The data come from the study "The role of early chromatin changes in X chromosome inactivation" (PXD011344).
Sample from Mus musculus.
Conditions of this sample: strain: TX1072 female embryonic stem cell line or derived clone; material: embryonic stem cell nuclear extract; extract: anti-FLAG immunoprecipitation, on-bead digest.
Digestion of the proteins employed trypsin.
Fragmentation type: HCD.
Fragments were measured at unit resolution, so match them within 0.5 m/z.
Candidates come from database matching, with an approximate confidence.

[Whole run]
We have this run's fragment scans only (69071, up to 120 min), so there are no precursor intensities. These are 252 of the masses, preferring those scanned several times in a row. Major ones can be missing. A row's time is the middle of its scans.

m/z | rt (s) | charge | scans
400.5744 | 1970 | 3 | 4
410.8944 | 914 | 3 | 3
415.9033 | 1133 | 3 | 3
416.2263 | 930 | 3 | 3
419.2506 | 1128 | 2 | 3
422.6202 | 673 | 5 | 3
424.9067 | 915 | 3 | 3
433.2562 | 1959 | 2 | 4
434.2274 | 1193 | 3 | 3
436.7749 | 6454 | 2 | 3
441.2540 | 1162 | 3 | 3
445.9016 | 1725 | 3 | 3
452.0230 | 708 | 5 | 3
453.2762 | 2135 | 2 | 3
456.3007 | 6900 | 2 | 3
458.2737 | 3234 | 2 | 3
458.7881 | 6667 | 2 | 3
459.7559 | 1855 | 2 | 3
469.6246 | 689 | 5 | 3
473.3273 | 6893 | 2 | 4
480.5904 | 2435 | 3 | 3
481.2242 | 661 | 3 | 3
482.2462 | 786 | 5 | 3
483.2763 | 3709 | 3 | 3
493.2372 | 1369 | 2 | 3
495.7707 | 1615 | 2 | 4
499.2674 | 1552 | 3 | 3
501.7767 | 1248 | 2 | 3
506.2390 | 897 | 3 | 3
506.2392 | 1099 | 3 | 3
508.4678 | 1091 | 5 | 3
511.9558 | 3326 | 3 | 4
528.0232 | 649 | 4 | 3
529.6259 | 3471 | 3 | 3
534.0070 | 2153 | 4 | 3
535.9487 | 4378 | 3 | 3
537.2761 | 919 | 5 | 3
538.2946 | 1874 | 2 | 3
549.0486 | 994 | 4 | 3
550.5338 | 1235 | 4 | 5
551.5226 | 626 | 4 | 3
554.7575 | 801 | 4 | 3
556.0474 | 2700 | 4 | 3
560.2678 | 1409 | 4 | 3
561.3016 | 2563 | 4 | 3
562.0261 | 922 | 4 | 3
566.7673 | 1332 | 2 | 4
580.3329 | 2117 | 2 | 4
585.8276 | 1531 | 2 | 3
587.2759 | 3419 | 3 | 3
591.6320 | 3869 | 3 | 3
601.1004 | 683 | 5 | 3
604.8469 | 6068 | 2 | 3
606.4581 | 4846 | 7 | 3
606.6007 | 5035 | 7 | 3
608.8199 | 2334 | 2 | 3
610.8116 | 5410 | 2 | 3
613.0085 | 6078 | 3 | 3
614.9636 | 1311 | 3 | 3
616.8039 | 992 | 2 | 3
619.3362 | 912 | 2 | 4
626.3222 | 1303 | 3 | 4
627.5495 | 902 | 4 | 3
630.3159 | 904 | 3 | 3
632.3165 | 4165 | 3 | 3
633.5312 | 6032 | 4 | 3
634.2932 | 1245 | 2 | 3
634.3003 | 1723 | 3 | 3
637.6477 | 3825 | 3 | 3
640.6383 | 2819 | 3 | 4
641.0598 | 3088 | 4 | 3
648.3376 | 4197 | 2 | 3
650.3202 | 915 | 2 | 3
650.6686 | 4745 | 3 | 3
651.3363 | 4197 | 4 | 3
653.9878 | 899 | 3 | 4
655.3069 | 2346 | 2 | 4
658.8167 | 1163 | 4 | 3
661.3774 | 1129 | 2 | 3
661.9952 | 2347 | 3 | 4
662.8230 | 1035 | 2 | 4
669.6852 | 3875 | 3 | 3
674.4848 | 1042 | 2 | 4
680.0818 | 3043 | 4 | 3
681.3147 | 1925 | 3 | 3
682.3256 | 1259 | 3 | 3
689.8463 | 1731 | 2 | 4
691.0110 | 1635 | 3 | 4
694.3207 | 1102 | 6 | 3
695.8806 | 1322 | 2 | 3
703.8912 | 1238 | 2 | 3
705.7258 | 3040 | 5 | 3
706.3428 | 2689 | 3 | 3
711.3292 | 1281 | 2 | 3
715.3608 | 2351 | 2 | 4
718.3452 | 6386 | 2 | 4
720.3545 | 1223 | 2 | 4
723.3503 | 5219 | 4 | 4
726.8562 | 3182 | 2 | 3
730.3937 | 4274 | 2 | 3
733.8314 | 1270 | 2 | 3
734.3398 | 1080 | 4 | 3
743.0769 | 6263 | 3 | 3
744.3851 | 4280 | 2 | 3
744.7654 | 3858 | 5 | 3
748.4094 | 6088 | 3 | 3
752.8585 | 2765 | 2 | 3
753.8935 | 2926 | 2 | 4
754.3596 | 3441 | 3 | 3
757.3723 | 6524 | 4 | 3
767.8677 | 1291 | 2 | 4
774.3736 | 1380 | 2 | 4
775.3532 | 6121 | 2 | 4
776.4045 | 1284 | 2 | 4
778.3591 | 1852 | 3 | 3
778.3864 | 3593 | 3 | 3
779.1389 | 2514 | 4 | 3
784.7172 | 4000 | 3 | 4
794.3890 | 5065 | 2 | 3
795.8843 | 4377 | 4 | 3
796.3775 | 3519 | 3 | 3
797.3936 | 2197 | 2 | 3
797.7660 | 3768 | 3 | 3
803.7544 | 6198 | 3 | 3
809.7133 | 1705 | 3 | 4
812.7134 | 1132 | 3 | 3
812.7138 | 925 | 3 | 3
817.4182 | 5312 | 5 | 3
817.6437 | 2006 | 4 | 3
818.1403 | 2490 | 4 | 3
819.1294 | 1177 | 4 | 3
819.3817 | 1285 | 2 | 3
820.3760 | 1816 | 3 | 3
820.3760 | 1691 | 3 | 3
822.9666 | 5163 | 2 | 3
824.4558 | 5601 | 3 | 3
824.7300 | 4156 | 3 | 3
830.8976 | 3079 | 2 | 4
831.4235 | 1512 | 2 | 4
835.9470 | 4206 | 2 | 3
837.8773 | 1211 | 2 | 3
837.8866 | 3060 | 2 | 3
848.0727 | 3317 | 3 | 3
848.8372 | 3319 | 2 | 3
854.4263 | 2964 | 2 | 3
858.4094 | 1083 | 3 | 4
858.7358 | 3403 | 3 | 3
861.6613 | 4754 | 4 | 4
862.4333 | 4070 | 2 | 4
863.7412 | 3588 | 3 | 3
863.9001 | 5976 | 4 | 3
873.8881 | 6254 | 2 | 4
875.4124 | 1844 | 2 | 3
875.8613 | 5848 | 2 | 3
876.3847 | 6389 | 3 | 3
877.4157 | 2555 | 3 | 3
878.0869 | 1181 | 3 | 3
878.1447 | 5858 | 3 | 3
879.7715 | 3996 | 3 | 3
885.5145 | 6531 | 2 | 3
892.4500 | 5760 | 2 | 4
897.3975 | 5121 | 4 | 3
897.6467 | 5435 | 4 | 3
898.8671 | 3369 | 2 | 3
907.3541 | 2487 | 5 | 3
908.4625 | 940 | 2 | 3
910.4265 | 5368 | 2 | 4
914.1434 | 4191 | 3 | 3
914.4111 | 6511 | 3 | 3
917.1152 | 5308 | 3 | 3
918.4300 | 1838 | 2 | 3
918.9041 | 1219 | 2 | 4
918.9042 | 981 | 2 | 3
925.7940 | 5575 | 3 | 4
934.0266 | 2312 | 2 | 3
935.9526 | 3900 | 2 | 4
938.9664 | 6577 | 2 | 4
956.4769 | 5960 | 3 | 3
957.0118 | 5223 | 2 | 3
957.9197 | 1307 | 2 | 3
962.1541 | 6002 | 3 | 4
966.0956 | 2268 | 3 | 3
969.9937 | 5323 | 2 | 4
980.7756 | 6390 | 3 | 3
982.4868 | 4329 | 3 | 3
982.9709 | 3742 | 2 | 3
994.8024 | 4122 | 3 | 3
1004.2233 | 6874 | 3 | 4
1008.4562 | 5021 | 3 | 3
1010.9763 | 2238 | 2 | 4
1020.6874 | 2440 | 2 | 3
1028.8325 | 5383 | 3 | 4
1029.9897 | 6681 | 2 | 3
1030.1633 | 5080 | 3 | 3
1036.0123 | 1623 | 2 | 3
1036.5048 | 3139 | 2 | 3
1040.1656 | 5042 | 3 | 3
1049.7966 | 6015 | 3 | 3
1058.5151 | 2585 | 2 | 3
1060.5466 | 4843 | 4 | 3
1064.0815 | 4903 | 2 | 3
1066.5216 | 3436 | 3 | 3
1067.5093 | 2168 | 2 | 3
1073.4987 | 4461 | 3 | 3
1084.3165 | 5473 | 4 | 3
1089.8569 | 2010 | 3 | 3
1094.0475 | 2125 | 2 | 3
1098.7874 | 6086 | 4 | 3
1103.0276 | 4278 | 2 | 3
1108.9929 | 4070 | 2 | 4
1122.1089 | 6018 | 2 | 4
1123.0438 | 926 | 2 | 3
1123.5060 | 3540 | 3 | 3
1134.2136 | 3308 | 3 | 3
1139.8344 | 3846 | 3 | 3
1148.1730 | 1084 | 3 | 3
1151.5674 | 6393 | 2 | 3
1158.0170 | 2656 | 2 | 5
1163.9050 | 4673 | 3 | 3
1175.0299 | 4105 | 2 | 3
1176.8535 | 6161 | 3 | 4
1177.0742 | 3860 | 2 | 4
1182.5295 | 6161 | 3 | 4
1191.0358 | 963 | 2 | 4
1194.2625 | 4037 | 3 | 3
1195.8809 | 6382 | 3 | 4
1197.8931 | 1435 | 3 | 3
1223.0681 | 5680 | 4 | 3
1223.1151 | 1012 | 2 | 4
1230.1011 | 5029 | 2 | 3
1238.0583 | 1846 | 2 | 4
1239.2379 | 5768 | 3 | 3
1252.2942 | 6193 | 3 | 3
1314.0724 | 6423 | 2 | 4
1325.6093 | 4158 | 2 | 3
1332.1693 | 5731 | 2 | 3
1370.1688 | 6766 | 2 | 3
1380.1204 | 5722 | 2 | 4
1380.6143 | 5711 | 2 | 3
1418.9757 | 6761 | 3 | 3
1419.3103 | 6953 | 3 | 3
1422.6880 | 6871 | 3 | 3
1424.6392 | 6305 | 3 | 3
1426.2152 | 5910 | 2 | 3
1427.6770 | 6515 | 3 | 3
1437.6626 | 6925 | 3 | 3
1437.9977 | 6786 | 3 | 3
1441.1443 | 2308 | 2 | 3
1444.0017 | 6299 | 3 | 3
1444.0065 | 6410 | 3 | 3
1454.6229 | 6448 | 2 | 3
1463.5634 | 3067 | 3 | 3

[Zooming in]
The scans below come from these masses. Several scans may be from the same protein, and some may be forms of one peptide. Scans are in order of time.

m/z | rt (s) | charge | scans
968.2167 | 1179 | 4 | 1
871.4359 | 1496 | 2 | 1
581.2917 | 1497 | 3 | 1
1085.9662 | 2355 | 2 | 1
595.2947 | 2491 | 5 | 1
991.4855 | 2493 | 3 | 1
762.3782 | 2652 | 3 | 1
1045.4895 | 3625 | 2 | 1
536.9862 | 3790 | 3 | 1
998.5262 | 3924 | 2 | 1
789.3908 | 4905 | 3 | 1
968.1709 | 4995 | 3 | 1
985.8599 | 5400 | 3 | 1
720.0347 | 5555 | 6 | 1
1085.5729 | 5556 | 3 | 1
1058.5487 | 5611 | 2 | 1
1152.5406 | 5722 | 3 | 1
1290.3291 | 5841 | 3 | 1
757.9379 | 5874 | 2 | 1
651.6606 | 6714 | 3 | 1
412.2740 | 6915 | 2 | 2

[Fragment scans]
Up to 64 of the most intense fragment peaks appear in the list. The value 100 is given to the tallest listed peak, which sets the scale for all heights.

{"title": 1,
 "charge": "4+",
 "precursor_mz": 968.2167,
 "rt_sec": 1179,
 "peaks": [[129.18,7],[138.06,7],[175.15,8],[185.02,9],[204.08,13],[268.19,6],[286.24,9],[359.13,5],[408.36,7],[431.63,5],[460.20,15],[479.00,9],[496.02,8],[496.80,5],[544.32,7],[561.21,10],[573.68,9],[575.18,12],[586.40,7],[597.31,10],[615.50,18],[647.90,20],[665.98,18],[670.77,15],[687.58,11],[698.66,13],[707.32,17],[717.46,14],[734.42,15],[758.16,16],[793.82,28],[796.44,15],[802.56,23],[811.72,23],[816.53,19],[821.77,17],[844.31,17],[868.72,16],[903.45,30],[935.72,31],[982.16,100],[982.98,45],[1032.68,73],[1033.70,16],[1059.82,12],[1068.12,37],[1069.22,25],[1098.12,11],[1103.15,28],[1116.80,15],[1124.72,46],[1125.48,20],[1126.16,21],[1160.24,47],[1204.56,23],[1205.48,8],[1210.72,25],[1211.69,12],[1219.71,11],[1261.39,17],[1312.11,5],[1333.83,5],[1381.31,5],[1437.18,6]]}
Best candidate: AQRPSTTTTTTTTTTALATPAGCSSKQPTADTEASEQR via the M+1 peak 0.75; else AQ[Deamidated]RPSTTTTTTTTTTALATPAGCSSKQPTADTEASEQR 0.10
Source protein: Nucleoporin NUP188 (Nup188, Q6ZQH8), if the peptide is right
Identified fragments (first sequence):
mz,ion
175.15,y1
286.24,y2-NH3
811.72,b16^2+
903.45,b18^2+
935.72,y8
982.16,y19^2+
1032.68,y20^2+
1068.12,y21^2+
1124.72,y22^2+
1160.24,y23^2+
1204.56,y11
1205.48,y11 M+1
1210.72,y24^2+
1219.71,a12
1261.39,y25^2+
1312.11,y26^2+

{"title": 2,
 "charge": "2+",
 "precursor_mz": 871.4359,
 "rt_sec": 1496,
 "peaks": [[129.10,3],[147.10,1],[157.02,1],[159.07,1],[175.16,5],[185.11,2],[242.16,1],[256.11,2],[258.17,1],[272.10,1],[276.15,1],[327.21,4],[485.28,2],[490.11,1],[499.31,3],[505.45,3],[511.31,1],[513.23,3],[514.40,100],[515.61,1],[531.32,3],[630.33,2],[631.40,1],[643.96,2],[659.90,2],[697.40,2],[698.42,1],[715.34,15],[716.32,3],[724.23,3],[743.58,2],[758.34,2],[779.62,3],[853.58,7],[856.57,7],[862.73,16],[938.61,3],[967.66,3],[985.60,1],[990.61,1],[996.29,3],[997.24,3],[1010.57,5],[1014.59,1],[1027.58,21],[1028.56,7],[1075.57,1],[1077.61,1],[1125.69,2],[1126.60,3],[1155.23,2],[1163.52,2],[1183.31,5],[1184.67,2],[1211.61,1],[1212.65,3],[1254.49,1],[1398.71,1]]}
Best candidate: SPAAWSDPGSRVPSATR 0.99
Source protein: Rho GTPase-activating protein 23 (Arhgap23, Q69ZH9)
Identified fragments:
mz,ion
159.07,imm. W
175.16,y1
256.11,b3
276.15,y2
327.21,b4
505.45,y10-H2O^2+
513.23,b5
514.40,y10^2+
531.32,y5
630.33,y6
697.40,b7-H2O
715.34,b7
716.32,b7 M+1
779.62,y15^2+
856.57,y8-NH3
862.73,precursor-H2O^2+
1010.57,y10-NH3
1027.58,y10
1028.56,y10 M+1
1212.65,y12-NH3

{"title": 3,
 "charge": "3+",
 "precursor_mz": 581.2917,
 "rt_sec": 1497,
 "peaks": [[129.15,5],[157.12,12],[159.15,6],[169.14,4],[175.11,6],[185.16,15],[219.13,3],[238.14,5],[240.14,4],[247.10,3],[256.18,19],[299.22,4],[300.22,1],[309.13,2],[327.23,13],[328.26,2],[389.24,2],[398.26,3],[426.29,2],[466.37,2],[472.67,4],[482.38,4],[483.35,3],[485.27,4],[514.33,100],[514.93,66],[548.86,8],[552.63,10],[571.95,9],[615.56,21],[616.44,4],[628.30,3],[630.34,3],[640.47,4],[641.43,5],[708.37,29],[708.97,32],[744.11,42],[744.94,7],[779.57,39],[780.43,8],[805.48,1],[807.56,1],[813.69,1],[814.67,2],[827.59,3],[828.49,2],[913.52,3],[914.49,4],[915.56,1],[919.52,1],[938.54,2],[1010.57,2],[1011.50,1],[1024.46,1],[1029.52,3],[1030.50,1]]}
Same neutral mass as scan 2, at another charge and at about the same time. Shared peaks include scan 2's b3, b4, y1, y6, y10^2+ and y15^2+.
Best candidate: SPAAWSDPGSRVPSATR 0.99
Source protein: Rho GTPase-activating protein 23 (Arhgap23, Q69ZH9)
Identified fragments:
mz,ion
157.12,a2 or y1-H2O
159.15,imm. W
175.11,y1
185.16,b2
238.14,b3-H2O
256.18,b3
299.22,a4
309.13,b4-H2O
327.23,b4
426.29,b9-H2O^2+
514.33,y10^2+
552.63,y16^3+
571.95,y11^2+
615.56,y12^2+
630.34,y6
708.37,y13^2+
744.11,y14^2+
779.57,y15^2+
913.52,y9-NH3

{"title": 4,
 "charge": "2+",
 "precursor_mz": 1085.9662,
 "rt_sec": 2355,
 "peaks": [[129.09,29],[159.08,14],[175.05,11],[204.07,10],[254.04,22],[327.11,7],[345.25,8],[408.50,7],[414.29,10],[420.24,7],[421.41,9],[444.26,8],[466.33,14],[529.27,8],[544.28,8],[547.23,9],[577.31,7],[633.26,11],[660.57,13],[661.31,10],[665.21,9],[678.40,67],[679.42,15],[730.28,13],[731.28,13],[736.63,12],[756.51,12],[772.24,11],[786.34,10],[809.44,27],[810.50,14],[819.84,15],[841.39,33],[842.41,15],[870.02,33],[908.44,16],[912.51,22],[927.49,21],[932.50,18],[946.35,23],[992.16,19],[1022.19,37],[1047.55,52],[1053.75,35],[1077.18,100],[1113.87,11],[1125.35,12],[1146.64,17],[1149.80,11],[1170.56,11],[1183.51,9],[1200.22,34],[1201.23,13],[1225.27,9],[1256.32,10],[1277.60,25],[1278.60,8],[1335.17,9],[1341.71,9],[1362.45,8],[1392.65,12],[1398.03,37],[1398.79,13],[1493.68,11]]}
Best candidate: TSEDNMTDMVTHMPDRYK 0.99
Source protein: Rho GTPase-activating protein 23 (Arhgap23, Q69ZH9)
Identified fragments:
mz,ion
129.09,y1-H2O
466.33,y3
529.27,b5-H2O
547.23,b5
661.31,b6-NH3 or y5-NH3
678.40,y5
679.42,y5 M+1
809.44,y6
810.50,y6 M+1
870.02,y14^2+
927.49,y15^2+
946.35,y7
992.16,y16^2+
1047.55,y8
1077.18,precursor-H2O^2+
1146.64,y9
1277.60,y10
1278.60,y10 M+1
1362.45,b12
1392.65,y11
1493.68,y12

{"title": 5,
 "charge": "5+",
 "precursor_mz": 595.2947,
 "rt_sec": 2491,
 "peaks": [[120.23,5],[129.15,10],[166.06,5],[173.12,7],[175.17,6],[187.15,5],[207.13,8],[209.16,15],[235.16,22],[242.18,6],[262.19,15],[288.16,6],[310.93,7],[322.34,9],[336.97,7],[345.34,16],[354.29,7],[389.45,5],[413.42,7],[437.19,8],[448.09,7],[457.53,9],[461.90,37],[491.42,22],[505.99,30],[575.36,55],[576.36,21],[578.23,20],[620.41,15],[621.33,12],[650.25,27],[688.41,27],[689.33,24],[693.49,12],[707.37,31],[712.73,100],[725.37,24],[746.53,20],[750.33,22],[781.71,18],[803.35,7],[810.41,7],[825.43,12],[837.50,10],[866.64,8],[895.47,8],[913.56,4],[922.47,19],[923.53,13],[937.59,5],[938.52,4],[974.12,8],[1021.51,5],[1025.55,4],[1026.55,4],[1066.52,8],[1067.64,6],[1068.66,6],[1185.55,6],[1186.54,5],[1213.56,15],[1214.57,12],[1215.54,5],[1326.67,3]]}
Best candidate: AHLDNSSLGMSQPRPSPGAFPHLPSESR 0.99
Source protein: Rho GTPase-activating protein 23 (Arhgap23, Q69ZH9)
Identified fragments:
mz,ion
120.23,imm. F
175.17,y1
209.16,b2
262.19,y2
288.16,y5^2+
322.34,b3
413.42,y7^2+
437.19,b4
461.90,y8^2+
575.36,y5
576.36,y5 M+1
578.23,y16^3+
620.41,b6-H2O
688.41,y6
693.49,y19^3+
707.37,b7-H2O
712.73,y20^3+
725.37,b7
750.33,y21^3+
810.41,a8
825.43,y7
866.64,y16^2+
895.47,b9
922.47,y8
923.53,y8 M+1
974.12,y18^2+
1026.55,b10
1213.56,a12

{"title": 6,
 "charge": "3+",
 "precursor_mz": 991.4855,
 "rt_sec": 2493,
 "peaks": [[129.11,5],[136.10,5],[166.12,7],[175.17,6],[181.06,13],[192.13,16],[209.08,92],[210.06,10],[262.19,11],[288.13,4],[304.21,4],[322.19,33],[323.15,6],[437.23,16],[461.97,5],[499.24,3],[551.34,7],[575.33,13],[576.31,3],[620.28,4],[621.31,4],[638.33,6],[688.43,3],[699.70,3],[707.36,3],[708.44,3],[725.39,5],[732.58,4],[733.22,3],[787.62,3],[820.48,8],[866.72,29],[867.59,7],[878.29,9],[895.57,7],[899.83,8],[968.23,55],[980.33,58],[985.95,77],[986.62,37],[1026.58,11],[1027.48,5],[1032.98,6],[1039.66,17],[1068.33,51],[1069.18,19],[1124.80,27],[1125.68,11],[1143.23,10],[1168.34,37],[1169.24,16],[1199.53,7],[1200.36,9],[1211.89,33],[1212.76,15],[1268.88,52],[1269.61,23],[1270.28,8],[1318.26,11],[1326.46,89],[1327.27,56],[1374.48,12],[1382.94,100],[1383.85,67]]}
The same neutral mass as scan 5, in a different charge state and at about the same time. The peaks in common include that scan's b9, y1, y2, y5, y5^2+, y6, y8^2+ and y16^2+.
Best candidate: AHLDNSSLGMSQPRPSPGAFPHLPSESR 0.99
Source protein: Rho GTPase-activating protein 23 (Arhgap23, Q69ZH9)
Identified fragments:
mz,ion
175.17,y1
181.06,a2
192.13,b2-NH3
209.08,b2
262.19,y2
288.13,y5^2+
304.21,b3-H2O
322.19,b3
437.23,b4
461.97,y8^2+
551.34,b5
575.33,y5
576.31,y5 M+1
620.28,b6-H2O
638.33,b6
688.43,y6
707.36,b7-H2O
725.39,b7
787.62,b15-H2O^2+
820.48,b8-H2O
866.72,y16^2+
895.57,b9
968.23,y27^3+
1039.66,y19^2+
1068.33,y20^2+
1124.80,y21^2+
1143.23,b22^2+
1168.34,y22^2+
1199.53,b23^2+
1211.89,y23^2+
1268.88,y24^2+
1326.46,y25^2+
1382.94,y26^2+

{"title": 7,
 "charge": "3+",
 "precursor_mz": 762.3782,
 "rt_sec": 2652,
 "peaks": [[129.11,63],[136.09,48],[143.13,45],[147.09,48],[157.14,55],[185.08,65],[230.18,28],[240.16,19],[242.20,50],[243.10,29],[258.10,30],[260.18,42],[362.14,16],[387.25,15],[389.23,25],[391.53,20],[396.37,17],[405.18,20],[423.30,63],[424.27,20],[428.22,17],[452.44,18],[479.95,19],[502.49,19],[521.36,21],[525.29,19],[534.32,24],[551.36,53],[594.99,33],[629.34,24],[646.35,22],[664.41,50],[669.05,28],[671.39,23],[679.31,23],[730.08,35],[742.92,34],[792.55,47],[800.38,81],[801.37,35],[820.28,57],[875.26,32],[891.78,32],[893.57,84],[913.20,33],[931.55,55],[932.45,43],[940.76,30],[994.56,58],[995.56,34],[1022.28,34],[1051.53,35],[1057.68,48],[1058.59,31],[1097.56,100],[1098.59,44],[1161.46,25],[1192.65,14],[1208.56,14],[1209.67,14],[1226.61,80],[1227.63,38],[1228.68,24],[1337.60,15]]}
Best candidate: LATKEQEMQECTTQIQYLK 0.99
Source protein: Pre-mRNA-splicing regulator WTAP (Wtap, Q9ER69)
Identified fragments:
mz,ion
129.11,y1-H2O
136.09,imm. Y
147.09,y1
157.14,a2
185.08,b2
242.20,y2-H2O
258.10,a3
260.18,y2
405.18,y3-H2O
423.30,y3
424.27,y3 M+1
521.36,b9-H2O^2+
525.29,b5-H2O
534.32,y4-NH3
551.36,y4
594.99,b10^2+
646.35,b11^2+ or y5-H2O
664.41,y5
669.05,y11-H2O^2+
671.39,b6
792.55,y6
800.38,b7
801.37,b7 M+1
893.57,y7
931.55,b8
994.56,y8
995.56,y8 M+1
1097.56,y9
1098.59,y9 M+1
1208.56,y10-H2O
1226.61,y10
1227.63,y10 M+1
1337.60,y11-NH3

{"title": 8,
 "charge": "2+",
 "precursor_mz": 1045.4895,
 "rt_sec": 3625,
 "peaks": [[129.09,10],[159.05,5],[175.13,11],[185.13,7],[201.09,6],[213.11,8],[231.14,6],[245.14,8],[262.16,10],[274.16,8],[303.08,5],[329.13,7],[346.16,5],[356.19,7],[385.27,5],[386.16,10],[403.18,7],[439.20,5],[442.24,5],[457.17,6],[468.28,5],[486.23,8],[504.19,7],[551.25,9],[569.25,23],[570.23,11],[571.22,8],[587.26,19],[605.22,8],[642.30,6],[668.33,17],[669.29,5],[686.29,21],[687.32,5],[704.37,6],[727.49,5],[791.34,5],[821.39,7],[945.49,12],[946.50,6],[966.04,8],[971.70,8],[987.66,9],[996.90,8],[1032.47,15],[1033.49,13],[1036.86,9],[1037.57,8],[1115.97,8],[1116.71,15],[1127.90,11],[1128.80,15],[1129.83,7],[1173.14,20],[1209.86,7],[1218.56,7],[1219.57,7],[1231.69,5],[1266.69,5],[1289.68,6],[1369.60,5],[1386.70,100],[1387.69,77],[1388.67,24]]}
Best candidate: SADETTVPAWSPQLTEDSR 0.99
Source protein: Dapper homolog 2 (Dact2, Q7TN08)
Identified fragments:
mz,ion
175.13,y1
245.14,y2-NH3
262.16,y2
274.16,b3
385.27,b4-H2O
386.16,b4-NH3
403.18,b4
486.23,b5-H2O
504.19,b5
587.26,b6-H2O
605.22,b6
686.29,b7-H2O
704.37,b7
945.49,y8
946.50,y8 M+1
1032.47,y9
1218.56,y10
1289.68,y11
1369.60,y12-NH3
1386.70,y12
1387.69,y12 M+1

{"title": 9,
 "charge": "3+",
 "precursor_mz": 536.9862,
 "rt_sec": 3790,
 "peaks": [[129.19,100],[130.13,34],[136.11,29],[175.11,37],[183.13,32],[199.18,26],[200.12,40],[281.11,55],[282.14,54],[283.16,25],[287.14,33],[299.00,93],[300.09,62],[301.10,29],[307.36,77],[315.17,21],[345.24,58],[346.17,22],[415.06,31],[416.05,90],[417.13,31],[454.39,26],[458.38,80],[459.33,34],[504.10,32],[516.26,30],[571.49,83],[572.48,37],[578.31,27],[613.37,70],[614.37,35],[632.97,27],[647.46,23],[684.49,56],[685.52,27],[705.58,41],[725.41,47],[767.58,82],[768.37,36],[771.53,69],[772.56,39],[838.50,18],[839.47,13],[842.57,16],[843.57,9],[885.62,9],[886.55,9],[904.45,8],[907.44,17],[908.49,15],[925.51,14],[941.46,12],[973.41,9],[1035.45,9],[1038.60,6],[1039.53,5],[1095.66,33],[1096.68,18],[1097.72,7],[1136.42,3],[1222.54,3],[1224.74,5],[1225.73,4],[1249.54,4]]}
Best candidate: AQGKEPNLSLLLGIR 0.99
Source protein: Centrosomal protein of 85 kDa-like (Cep85l, A0A1W2P884)
Identified fragments:
mz,ion
175.11,y1
183.13,b2-NH3
200.12,b2
345.24,y3
454.39,b9-H2O^2+
458.38,y4
459.33,y4 M+1
571.49,y5
572.48,y5 M+1
632.97,b12^2+
684.49,y6
685.52,y6 M+1
705.58,y13^2+
725.41,b7
771.53,y7
772.56,y7 M+1
838.50,b8
907.44,b9-H2O
925.51,b9
1038.60,b10
1039.53,b10 M+1
1095.66,y10
1096.68,y10 M+1
1224.74,y11
1225.73,y11 M+1

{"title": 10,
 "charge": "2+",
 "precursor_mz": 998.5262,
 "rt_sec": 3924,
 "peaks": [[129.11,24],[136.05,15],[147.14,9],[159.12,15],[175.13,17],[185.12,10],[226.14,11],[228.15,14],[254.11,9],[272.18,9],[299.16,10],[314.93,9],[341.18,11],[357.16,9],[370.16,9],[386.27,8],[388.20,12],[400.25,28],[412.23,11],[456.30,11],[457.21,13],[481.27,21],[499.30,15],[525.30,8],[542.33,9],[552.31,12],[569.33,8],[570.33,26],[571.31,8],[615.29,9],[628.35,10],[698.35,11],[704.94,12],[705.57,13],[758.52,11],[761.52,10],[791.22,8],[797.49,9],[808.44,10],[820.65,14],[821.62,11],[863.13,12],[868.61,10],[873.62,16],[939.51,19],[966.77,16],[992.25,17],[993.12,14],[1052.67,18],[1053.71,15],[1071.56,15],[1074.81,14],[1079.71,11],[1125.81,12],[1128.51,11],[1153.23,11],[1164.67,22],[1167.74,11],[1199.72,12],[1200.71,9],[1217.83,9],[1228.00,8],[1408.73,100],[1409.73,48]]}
Best candidate: ASSAASLPSGDLGALQGLPQR 0.98
Source protein: Rho GTPase-activating protein 23 (Arhgap23, Q69ZH9)
Identified fragments:
mz,ion
159.12,b2
175.13,y1
228.15,b3-H2O
299.16,b4-H2O
370.16,b5-H2O
388.20,b5
400.25,y3
457.21,b6-H2O
552.31,y5-H2O
570.33,y5 or b7-H2O
698.35,y6
704.94,y14^2+
761.52,y15^2+
939.51,y9
1052.67,y10
1167.74,y11
1408.73,y14
1409.73,y14 M+1

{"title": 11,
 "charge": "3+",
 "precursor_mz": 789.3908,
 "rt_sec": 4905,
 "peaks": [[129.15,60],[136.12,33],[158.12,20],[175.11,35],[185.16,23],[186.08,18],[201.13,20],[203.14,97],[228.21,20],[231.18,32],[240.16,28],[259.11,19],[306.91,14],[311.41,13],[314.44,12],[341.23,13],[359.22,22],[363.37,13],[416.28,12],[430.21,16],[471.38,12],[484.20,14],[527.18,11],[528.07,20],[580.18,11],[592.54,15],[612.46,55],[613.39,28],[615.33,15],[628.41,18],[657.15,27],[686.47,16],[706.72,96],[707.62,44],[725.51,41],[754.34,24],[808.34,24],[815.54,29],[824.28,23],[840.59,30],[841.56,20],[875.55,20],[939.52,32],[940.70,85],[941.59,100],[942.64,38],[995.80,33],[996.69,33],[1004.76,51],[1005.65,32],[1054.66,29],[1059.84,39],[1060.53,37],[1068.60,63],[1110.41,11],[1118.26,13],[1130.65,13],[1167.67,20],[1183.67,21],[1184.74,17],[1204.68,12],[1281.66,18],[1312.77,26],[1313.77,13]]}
Best candidate: M[Oxidation]VQQCCT[Dehydrated]YVEEITDLPVKLR 0.80
Source protein: 26S proteasome non-ATPase regulatory subunit 12 (Psmd12, Q9D8W5), if the peptide is right
Identified fragments:
mz,ion
136.12,imm. Y
158.12,y1-NH3
175.11,y1
306.91,y5^2+
363.37,y6^2+
416.28,y3
471.38,y8^2+ or y12^3+
592.54,y10^2+ or b10^2+
612.46,y5
613.39,y5 M+1
657.15,y11^2+ or b11^2+
706.72,y12^2+
725.51,y6
840.59,y7
841.56,y7 M+1
941.59,y8
942.64,y8 M+1
1054.66,y9
1060.53,y18^2+
1110.41,y19^2+
1183.67,y10
1184.74,y10 M+1
1312.77,y11
1313.77,y11 M+1

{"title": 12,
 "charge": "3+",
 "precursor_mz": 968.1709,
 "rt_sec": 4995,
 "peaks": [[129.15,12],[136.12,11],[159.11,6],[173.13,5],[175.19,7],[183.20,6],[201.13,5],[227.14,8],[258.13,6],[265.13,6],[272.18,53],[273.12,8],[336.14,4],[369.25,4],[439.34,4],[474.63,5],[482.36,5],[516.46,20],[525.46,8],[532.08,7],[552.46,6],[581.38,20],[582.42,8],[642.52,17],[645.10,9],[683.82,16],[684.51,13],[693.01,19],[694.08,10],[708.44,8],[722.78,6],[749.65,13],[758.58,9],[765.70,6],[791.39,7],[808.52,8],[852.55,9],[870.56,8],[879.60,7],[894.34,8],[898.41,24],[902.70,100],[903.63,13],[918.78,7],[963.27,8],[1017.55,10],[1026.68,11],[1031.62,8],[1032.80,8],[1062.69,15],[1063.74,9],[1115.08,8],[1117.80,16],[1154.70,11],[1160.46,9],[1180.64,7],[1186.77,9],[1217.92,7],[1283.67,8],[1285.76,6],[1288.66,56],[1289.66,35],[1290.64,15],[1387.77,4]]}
Best candidate: TYAPPTRAPAWATMVPEPISALPPDPR 0.99
Source protein: Rho GTPase-activating protein 23 (Arhgap23, Q69ZH9)
Identified fragments:
mz,ion
136.12,imm. Y
159.11,imm. W
175.19,y1
265.13,b2
272.18,y2
336.14,b3
369.25,y3-H2O
532.08,y10^2+
581.38,y5
582.42,y5 M+1
642.52,b12^2+
645.10,y12^2+
683.82,b13-H2O^2+
693.01,b13^2+
749.65,b14-H2O^2+
758.58,b14^2+
765.70,y7
852.55,y8
1026.68,b10
1062.69,y10
1063.74,y10 M+1
1283.67,b12
1288.66,y12
1289.66,y12 M+1
1387.77,y13

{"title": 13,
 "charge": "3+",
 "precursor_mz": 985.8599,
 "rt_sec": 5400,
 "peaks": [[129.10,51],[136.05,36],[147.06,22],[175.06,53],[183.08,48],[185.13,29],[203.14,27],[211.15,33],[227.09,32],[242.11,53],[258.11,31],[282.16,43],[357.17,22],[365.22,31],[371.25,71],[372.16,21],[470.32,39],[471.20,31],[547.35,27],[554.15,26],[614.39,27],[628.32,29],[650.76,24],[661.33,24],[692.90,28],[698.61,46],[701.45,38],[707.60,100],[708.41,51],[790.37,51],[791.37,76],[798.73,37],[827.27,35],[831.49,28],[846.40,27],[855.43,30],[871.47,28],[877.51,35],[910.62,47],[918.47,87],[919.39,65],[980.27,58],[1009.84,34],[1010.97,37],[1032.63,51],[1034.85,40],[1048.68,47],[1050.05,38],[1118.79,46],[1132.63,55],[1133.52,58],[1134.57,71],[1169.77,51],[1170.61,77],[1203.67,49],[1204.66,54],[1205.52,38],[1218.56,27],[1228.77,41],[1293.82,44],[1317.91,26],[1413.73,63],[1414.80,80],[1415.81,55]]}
Best candidate: LQEVIAGKAPEYLEPLATLQENMQIR via the M+1 peak 0.75; else LQEVIAGKAPEYLEPLATLQ[Deamidated]ENMQIR 0.10
Source protein: Breast cancer metastasis-suppressor 1-like protein (Brms1l, Q3U1T3)
Identified fragments (first sequence):
mz,ion
136.05,imm. Y
175.06,y1
242.11,b2
371.25,b3
372.16,b3 M+1
470.32,b4
547.35,y4
650.76,b12^2+
661.33,y5
790.37,y6
918.47,y7
919.39,y7 M+1
1132.63,y9
1203.67,y10
1204.66,b22^2+
1413.73,y12

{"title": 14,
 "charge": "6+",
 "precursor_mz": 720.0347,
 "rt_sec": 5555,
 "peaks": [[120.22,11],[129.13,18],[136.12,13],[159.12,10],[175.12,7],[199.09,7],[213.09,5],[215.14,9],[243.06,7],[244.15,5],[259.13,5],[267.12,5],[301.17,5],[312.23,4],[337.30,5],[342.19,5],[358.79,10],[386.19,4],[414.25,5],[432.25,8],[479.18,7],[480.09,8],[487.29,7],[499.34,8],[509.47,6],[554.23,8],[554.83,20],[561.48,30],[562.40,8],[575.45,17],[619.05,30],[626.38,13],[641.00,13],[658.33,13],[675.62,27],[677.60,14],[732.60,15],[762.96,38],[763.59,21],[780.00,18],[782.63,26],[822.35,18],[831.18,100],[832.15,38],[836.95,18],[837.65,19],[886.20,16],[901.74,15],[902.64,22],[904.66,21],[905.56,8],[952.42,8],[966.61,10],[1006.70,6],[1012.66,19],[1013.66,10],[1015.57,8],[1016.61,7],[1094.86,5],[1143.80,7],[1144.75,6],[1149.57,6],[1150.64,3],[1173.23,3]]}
Best candidate: TRQTWLLLHMYDEDKVPDEHFPTLLDYLEGLRGSAR 0.99
Source protein: Cholesin (Chlsn, Q9CXL3)
Identified fragments:
mz,ion
120.22,imm. F
136.12,imm. Y
159.12,imm. W
175.12,y1
337.30,b5^2+
358.79,y7^2+
386.19,b3
487.29,b4
561.48,y10^2+
575.45,b9^2+
619.05,y11^2+
641.00,b10^2+
675.62,y12^2+
762.96,y20^3+
780.00,b12^2+
782.63,y14^2+
831.18,y15^2+
836.95,b20^3+
904.66,y16^2+
1012.66,b8
1013.66,b8 M+1
1015.57,b16^2+
1143.80,y20^2+
1149.57,b9
1150.64,b9 M+1

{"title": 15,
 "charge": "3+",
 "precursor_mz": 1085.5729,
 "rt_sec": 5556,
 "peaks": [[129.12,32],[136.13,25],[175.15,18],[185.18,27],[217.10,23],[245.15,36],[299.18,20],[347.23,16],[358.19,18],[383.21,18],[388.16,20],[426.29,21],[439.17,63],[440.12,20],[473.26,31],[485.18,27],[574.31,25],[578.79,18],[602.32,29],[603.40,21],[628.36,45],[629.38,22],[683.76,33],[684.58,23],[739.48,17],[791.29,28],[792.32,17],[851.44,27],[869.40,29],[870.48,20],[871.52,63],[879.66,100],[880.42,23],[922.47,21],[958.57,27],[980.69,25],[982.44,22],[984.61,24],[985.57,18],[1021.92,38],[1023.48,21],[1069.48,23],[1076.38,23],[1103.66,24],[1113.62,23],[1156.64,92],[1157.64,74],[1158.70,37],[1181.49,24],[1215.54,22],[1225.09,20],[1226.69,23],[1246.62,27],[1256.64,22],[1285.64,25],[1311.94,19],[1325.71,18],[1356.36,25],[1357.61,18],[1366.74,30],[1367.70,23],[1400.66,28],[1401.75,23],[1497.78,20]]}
Best candidate: KVAPLATTEDSLASIPFIDEPTSPSIDLQAK 0.90
Source protein: Rho GTPase-activating protein 23 (Arhgap23, Q69ZH9)
Identified fragments:
mz,ion
129.12,y1-H2O
299.18,b3
574.31,y5
578.79,y11^2+
871.52,y8
879.66,y16^2+
958.57,y9
1113.62,b11
1156.64,y11
1157.64,y11 M+1
1226.69,b12
1285.64,y12
1366.74,b14-H2O
1400.66,y13
1401.75,y13 M+1
1497.78,b15

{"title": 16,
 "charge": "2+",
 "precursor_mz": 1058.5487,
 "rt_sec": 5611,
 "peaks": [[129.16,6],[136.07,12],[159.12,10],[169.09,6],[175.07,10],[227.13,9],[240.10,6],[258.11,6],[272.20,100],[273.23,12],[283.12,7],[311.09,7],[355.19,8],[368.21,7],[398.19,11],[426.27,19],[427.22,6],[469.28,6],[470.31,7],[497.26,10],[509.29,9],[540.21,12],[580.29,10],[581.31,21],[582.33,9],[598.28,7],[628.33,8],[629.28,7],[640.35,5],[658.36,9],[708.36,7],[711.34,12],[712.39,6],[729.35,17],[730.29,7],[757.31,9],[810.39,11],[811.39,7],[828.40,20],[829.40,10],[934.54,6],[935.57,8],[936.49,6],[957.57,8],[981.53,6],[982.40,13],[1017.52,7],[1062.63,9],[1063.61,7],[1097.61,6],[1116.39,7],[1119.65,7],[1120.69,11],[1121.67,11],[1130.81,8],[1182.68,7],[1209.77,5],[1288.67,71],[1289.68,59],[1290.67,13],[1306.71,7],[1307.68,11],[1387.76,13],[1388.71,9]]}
Against scan 12, the neutral mass is about 786.41 Da lighter. Shared peaks include scan 12's y1, y2, y5, y10, y12 and y13. Moved by the same mass: that scan's b10 to 240.10 (b3 here), b12 to 497.26 (b5 here).
Best candidate: APAWATMVPEPISALPPDPR 0.99
Source protein: Rho GTPase-activating protein 23 (Arhgap23, Q69ZH9)
Identified fragments:
mz,ion
159.12,imm. W
169.09,b2
175.07,y1
240.10,b3
272.20,y2
398.19,a4
426.27,b4
427.22,b4 M+1
469.28,a5
497.26,b5
580.29,b6-H2O
581.31,y5
582.33,y5 M+1
598.28,b6
711.34,b7-H2O
712.39,b7-H2O M+1
729.35,b7
730.29,b7 M+1
810.39,b8-H2O
828.40,b8
829.40,b8 M+1
1062.63,y10
1063.61,y10 M+1
1288.67,y12
1289.68,y12 M+1
1387.76,y13
1388.71,y13 M+1

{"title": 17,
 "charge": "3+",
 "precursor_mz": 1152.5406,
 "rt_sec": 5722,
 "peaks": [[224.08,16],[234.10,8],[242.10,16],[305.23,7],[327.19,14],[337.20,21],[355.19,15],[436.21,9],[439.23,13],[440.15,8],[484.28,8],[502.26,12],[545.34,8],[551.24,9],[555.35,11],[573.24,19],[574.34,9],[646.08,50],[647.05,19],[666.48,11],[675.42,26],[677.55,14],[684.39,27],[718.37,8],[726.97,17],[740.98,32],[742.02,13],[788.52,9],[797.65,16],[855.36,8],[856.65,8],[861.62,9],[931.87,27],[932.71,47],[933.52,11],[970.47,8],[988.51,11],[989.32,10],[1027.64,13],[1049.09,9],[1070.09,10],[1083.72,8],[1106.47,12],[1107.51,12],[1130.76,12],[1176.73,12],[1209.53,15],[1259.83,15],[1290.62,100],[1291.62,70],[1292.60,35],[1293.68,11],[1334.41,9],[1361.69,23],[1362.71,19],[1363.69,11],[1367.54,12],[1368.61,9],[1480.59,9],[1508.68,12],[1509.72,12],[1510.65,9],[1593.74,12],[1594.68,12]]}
Best candidate: MEEREAGCSSETGLLPGSIFAPSGANSLLDMASK 0.90
Source protein: Pre-mRNA-splicing factor CWC25 homolog (Cwc25, Q9DBF7)
Identified fragments:
mz,ion
234.10,y2
305.23,y3
436.21,y4
551.24,y5
646.08,y13^2+
675.42,b5
684.39,b13^2+
718.37,a6
740.98,b14^2+
797.65,b15^2+
855.36,y17^2+
931.87,y19^2+
988.51,y20^2+
1083.72,b21^2+
1106.47,y11
1209.53,b11
1290.62,y13
1291.62,y13 M+1
1361.69,y14
1362.71,y14 M+1
1367.54,b13
1368.61,b13 M+1
1480.59,b14
1508.68,y15
1509.72,y15 M+1
1593.74,b15
1594.68,b15 M+1

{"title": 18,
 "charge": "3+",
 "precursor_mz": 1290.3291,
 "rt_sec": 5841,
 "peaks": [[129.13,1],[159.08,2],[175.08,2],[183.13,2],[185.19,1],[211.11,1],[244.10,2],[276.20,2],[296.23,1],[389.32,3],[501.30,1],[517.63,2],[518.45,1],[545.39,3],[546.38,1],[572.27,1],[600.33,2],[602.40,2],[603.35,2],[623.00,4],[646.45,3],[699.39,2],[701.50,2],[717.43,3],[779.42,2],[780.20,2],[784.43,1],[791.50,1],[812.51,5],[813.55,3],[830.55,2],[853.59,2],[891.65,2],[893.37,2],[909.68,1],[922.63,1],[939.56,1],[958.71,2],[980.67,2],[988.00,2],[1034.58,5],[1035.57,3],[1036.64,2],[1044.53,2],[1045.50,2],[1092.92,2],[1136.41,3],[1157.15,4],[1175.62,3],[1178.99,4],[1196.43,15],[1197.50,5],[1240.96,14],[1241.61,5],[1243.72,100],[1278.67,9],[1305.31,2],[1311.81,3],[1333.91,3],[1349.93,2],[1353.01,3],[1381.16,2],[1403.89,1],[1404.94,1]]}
Best candidate: KFGPAVVLPSN[Deamidated]SFTSGDIVGLYDTNENSQLATGVLTR 0.30; else KFGPAVVLPSNSFTSGDIVGLYDTNENSQLATGVLTR via the M+1 peak 0.20; else KFGPAVVLPSNSFTSGDIVGLYDTN[Deamidated]ENSQLATGVLTR 0.15; else KFGPAVVLPSNSFTSGDIVGLYDTNEN[Deamidated]SQLATGVLTR 0.15
Source protein: DNA-binding protein SMUBP-2 (Ighmbp2, P40694)
Identified fragments (first sequence):
mz,ion
389.32,y3
545.39,y5
546.38,y5 M+1
646.45,y6
717.43,y7
853.59,b17^2+

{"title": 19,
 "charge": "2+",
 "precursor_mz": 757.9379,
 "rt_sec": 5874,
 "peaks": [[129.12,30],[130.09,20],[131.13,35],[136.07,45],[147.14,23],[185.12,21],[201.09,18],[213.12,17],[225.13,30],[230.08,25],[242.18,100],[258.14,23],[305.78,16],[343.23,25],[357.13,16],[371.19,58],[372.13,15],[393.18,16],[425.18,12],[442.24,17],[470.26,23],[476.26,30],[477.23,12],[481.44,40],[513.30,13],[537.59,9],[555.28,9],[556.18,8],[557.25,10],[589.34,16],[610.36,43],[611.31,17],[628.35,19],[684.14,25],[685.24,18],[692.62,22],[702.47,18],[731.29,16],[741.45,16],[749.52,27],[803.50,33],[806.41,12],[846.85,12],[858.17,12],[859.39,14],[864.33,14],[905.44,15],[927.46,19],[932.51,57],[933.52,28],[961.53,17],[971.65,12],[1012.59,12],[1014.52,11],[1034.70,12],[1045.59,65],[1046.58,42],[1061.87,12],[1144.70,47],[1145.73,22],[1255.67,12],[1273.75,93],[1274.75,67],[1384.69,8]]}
Best candidate: LQEVIETLLSLEK 0.99
Source protein: 26S proteasome non-ATPase regulatory subunit 12 (Psmd12, Q9D8W5)
Identified fragments:
mz,ion
129.12,y1-H2O
147.14,y1
225.13,b2-NH3
242.18,b2
258.14,y2-H2O
343.23,a3
371.19,b3
372.13,b3 M+1
442.24,a4
470.26,b4
476.26,y4
477.23,y4 M+1
555.28,a5
589.34,y5
702.47,y6
803.50,y7
932.51,y8
933.52,y8 M+1
1045.59,y9
1046.58,y9 M+1
1144.70,y10
1145.73,y10 M+1
1273.75,y11
1274.75,y11 M+1

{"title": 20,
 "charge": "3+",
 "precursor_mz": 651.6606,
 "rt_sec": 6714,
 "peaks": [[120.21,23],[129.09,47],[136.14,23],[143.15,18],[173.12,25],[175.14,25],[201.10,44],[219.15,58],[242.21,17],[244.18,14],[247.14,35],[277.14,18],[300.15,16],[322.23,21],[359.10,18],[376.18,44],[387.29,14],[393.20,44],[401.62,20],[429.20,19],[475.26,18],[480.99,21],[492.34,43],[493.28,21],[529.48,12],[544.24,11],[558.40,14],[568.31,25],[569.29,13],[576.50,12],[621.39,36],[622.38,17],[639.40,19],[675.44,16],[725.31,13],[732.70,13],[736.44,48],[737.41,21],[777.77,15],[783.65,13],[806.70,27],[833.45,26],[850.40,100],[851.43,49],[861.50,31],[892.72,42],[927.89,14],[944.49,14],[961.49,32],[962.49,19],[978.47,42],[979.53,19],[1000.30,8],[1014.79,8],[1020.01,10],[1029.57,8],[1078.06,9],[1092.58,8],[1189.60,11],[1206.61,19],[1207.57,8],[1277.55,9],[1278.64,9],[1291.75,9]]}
Best candidate: VFEVSLADLQN[Deamidated]DEVAFR 0.40; else VFEVSLADLQNDEVAFR via the M+1 peak 0.30; else VFEVSLADLQ[Deamidated]NDEVAFR 0.25
Source protein: Small ribosomal subunit protein eS1 (Rps3a, P97351)
Identified fragments (first sequence):
mz,ion
120.21,imm. F
175.14,y1
219.15,a2
247.14,b2
322.23,y2
376.18,b3
393.20,y3
475.26,b4
492.34,y4
544.24,b5-H2O
621.39,y5
622.38,y5 M+1
675.44,b6
736.44,y6
737.41,y6 M+1
833.45,y7-H2O
851.43,y7
861.50,b8
927.89,y16^2+
1092.58,y9
1278.64,y11

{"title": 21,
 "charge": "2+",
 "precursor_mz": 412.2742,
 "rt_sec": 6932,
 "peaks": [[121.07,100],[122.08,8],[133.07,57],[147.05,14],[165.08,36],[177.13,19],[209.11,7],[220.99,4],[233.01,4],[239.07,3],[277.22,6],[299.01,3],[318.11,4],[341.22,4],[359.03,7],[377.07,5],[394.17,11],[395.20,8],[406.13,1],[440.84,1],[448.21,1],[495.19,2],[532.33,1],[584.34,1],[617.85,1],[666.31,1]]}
Best candidate: not identified

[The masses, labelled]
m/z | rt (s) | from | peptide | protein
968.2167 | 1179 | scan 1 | AQRPSTTTTTTTTTTALATPAGCSSKQPTADTEASEQR via the M+1 peak (uncertain) | Nup188, if the peptide is right
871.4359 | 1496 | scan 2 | SPAAWSDPGSRVPSATR | Arhgap23
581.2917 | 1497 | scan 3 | SPAAWSDPGSRVPSATR | Arhgap23
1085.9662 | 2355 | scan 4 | TSEDNMTDMVTHMPDRYK | Arhgap23
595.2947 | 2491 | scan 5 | AHLDNSSLGMSQPRPSPGAFPHLPSESR | Arhgap23
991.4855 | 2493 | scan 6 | AHLDNSSLGMSQPRPSPGAFPHLPSESR | Arhgap23
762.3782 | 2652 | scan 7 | LATKEQEMQECTTQIQYLK | Wtap
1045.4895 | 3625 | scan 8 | SADETTVPAWSPQLTEDSR | Dact2
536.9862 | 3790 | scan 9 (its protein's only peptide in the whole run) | AQGKEPNLSLLLGIR | Cep85l (rests on one peptide)
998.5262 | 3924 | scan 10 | ASSAASLPSGDLGALQGLPQR | Arhgap23
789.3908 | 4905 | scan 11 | M[Oxidation]VQQCCT[Dehydrated]YVEEITDLPVKLR (uncertain) | Psmd12, if the peptide is right
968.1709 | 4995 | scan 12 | TYAPPTRAPAWATMVPEPISALPPDPR | Arhgap23
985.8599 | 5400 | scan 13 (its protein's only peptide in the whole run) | LQEVIAGKAPEYLEPLATLQENMQIR via the M+1 peak (uncertain) | Brms1l (rests on one peptide)
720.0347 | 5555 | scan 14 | TRQTWLLLHMYDEDKVPDEHFPTLLDYLEGLRGSAR | Chlsn
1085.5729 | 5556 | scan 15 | KVAPLATTEDSLASIPFIDEPTSPSIDLQAK | Arhgap23
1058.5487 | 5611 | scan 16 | APAWATMVPEPISALPPDPR | Arhgap23
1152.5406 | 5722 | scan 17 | MEEREAGCSSETGLLPGSIFAPSGANSLLDMASK | Cwc25
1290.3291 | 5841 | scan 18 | KFGPAVVLPSN[Deamidated]SFTSGDIVGLYDTNENSQLATGVLTR (modification uncertain) | Ighmbp2
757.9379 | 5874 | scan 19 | LQEVIETLLSLEK | Psmd12
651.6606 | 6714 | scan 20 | VFEVSLADLQN[Deamidated]DEVAFR (modification uncertain) | Rps3a
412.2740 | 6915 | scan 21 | unknown | -

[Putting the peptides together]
- Scans 2, 3, 4, 5, 6, 10, 12, 15 and 16: 7 peptides of Rho GTPase-activating protein 23 (Arhgap23, Q69ZH9). These scans cover residues 194-265, 528-558, 1063-1080 and 1452-1472 of its 1483 residues.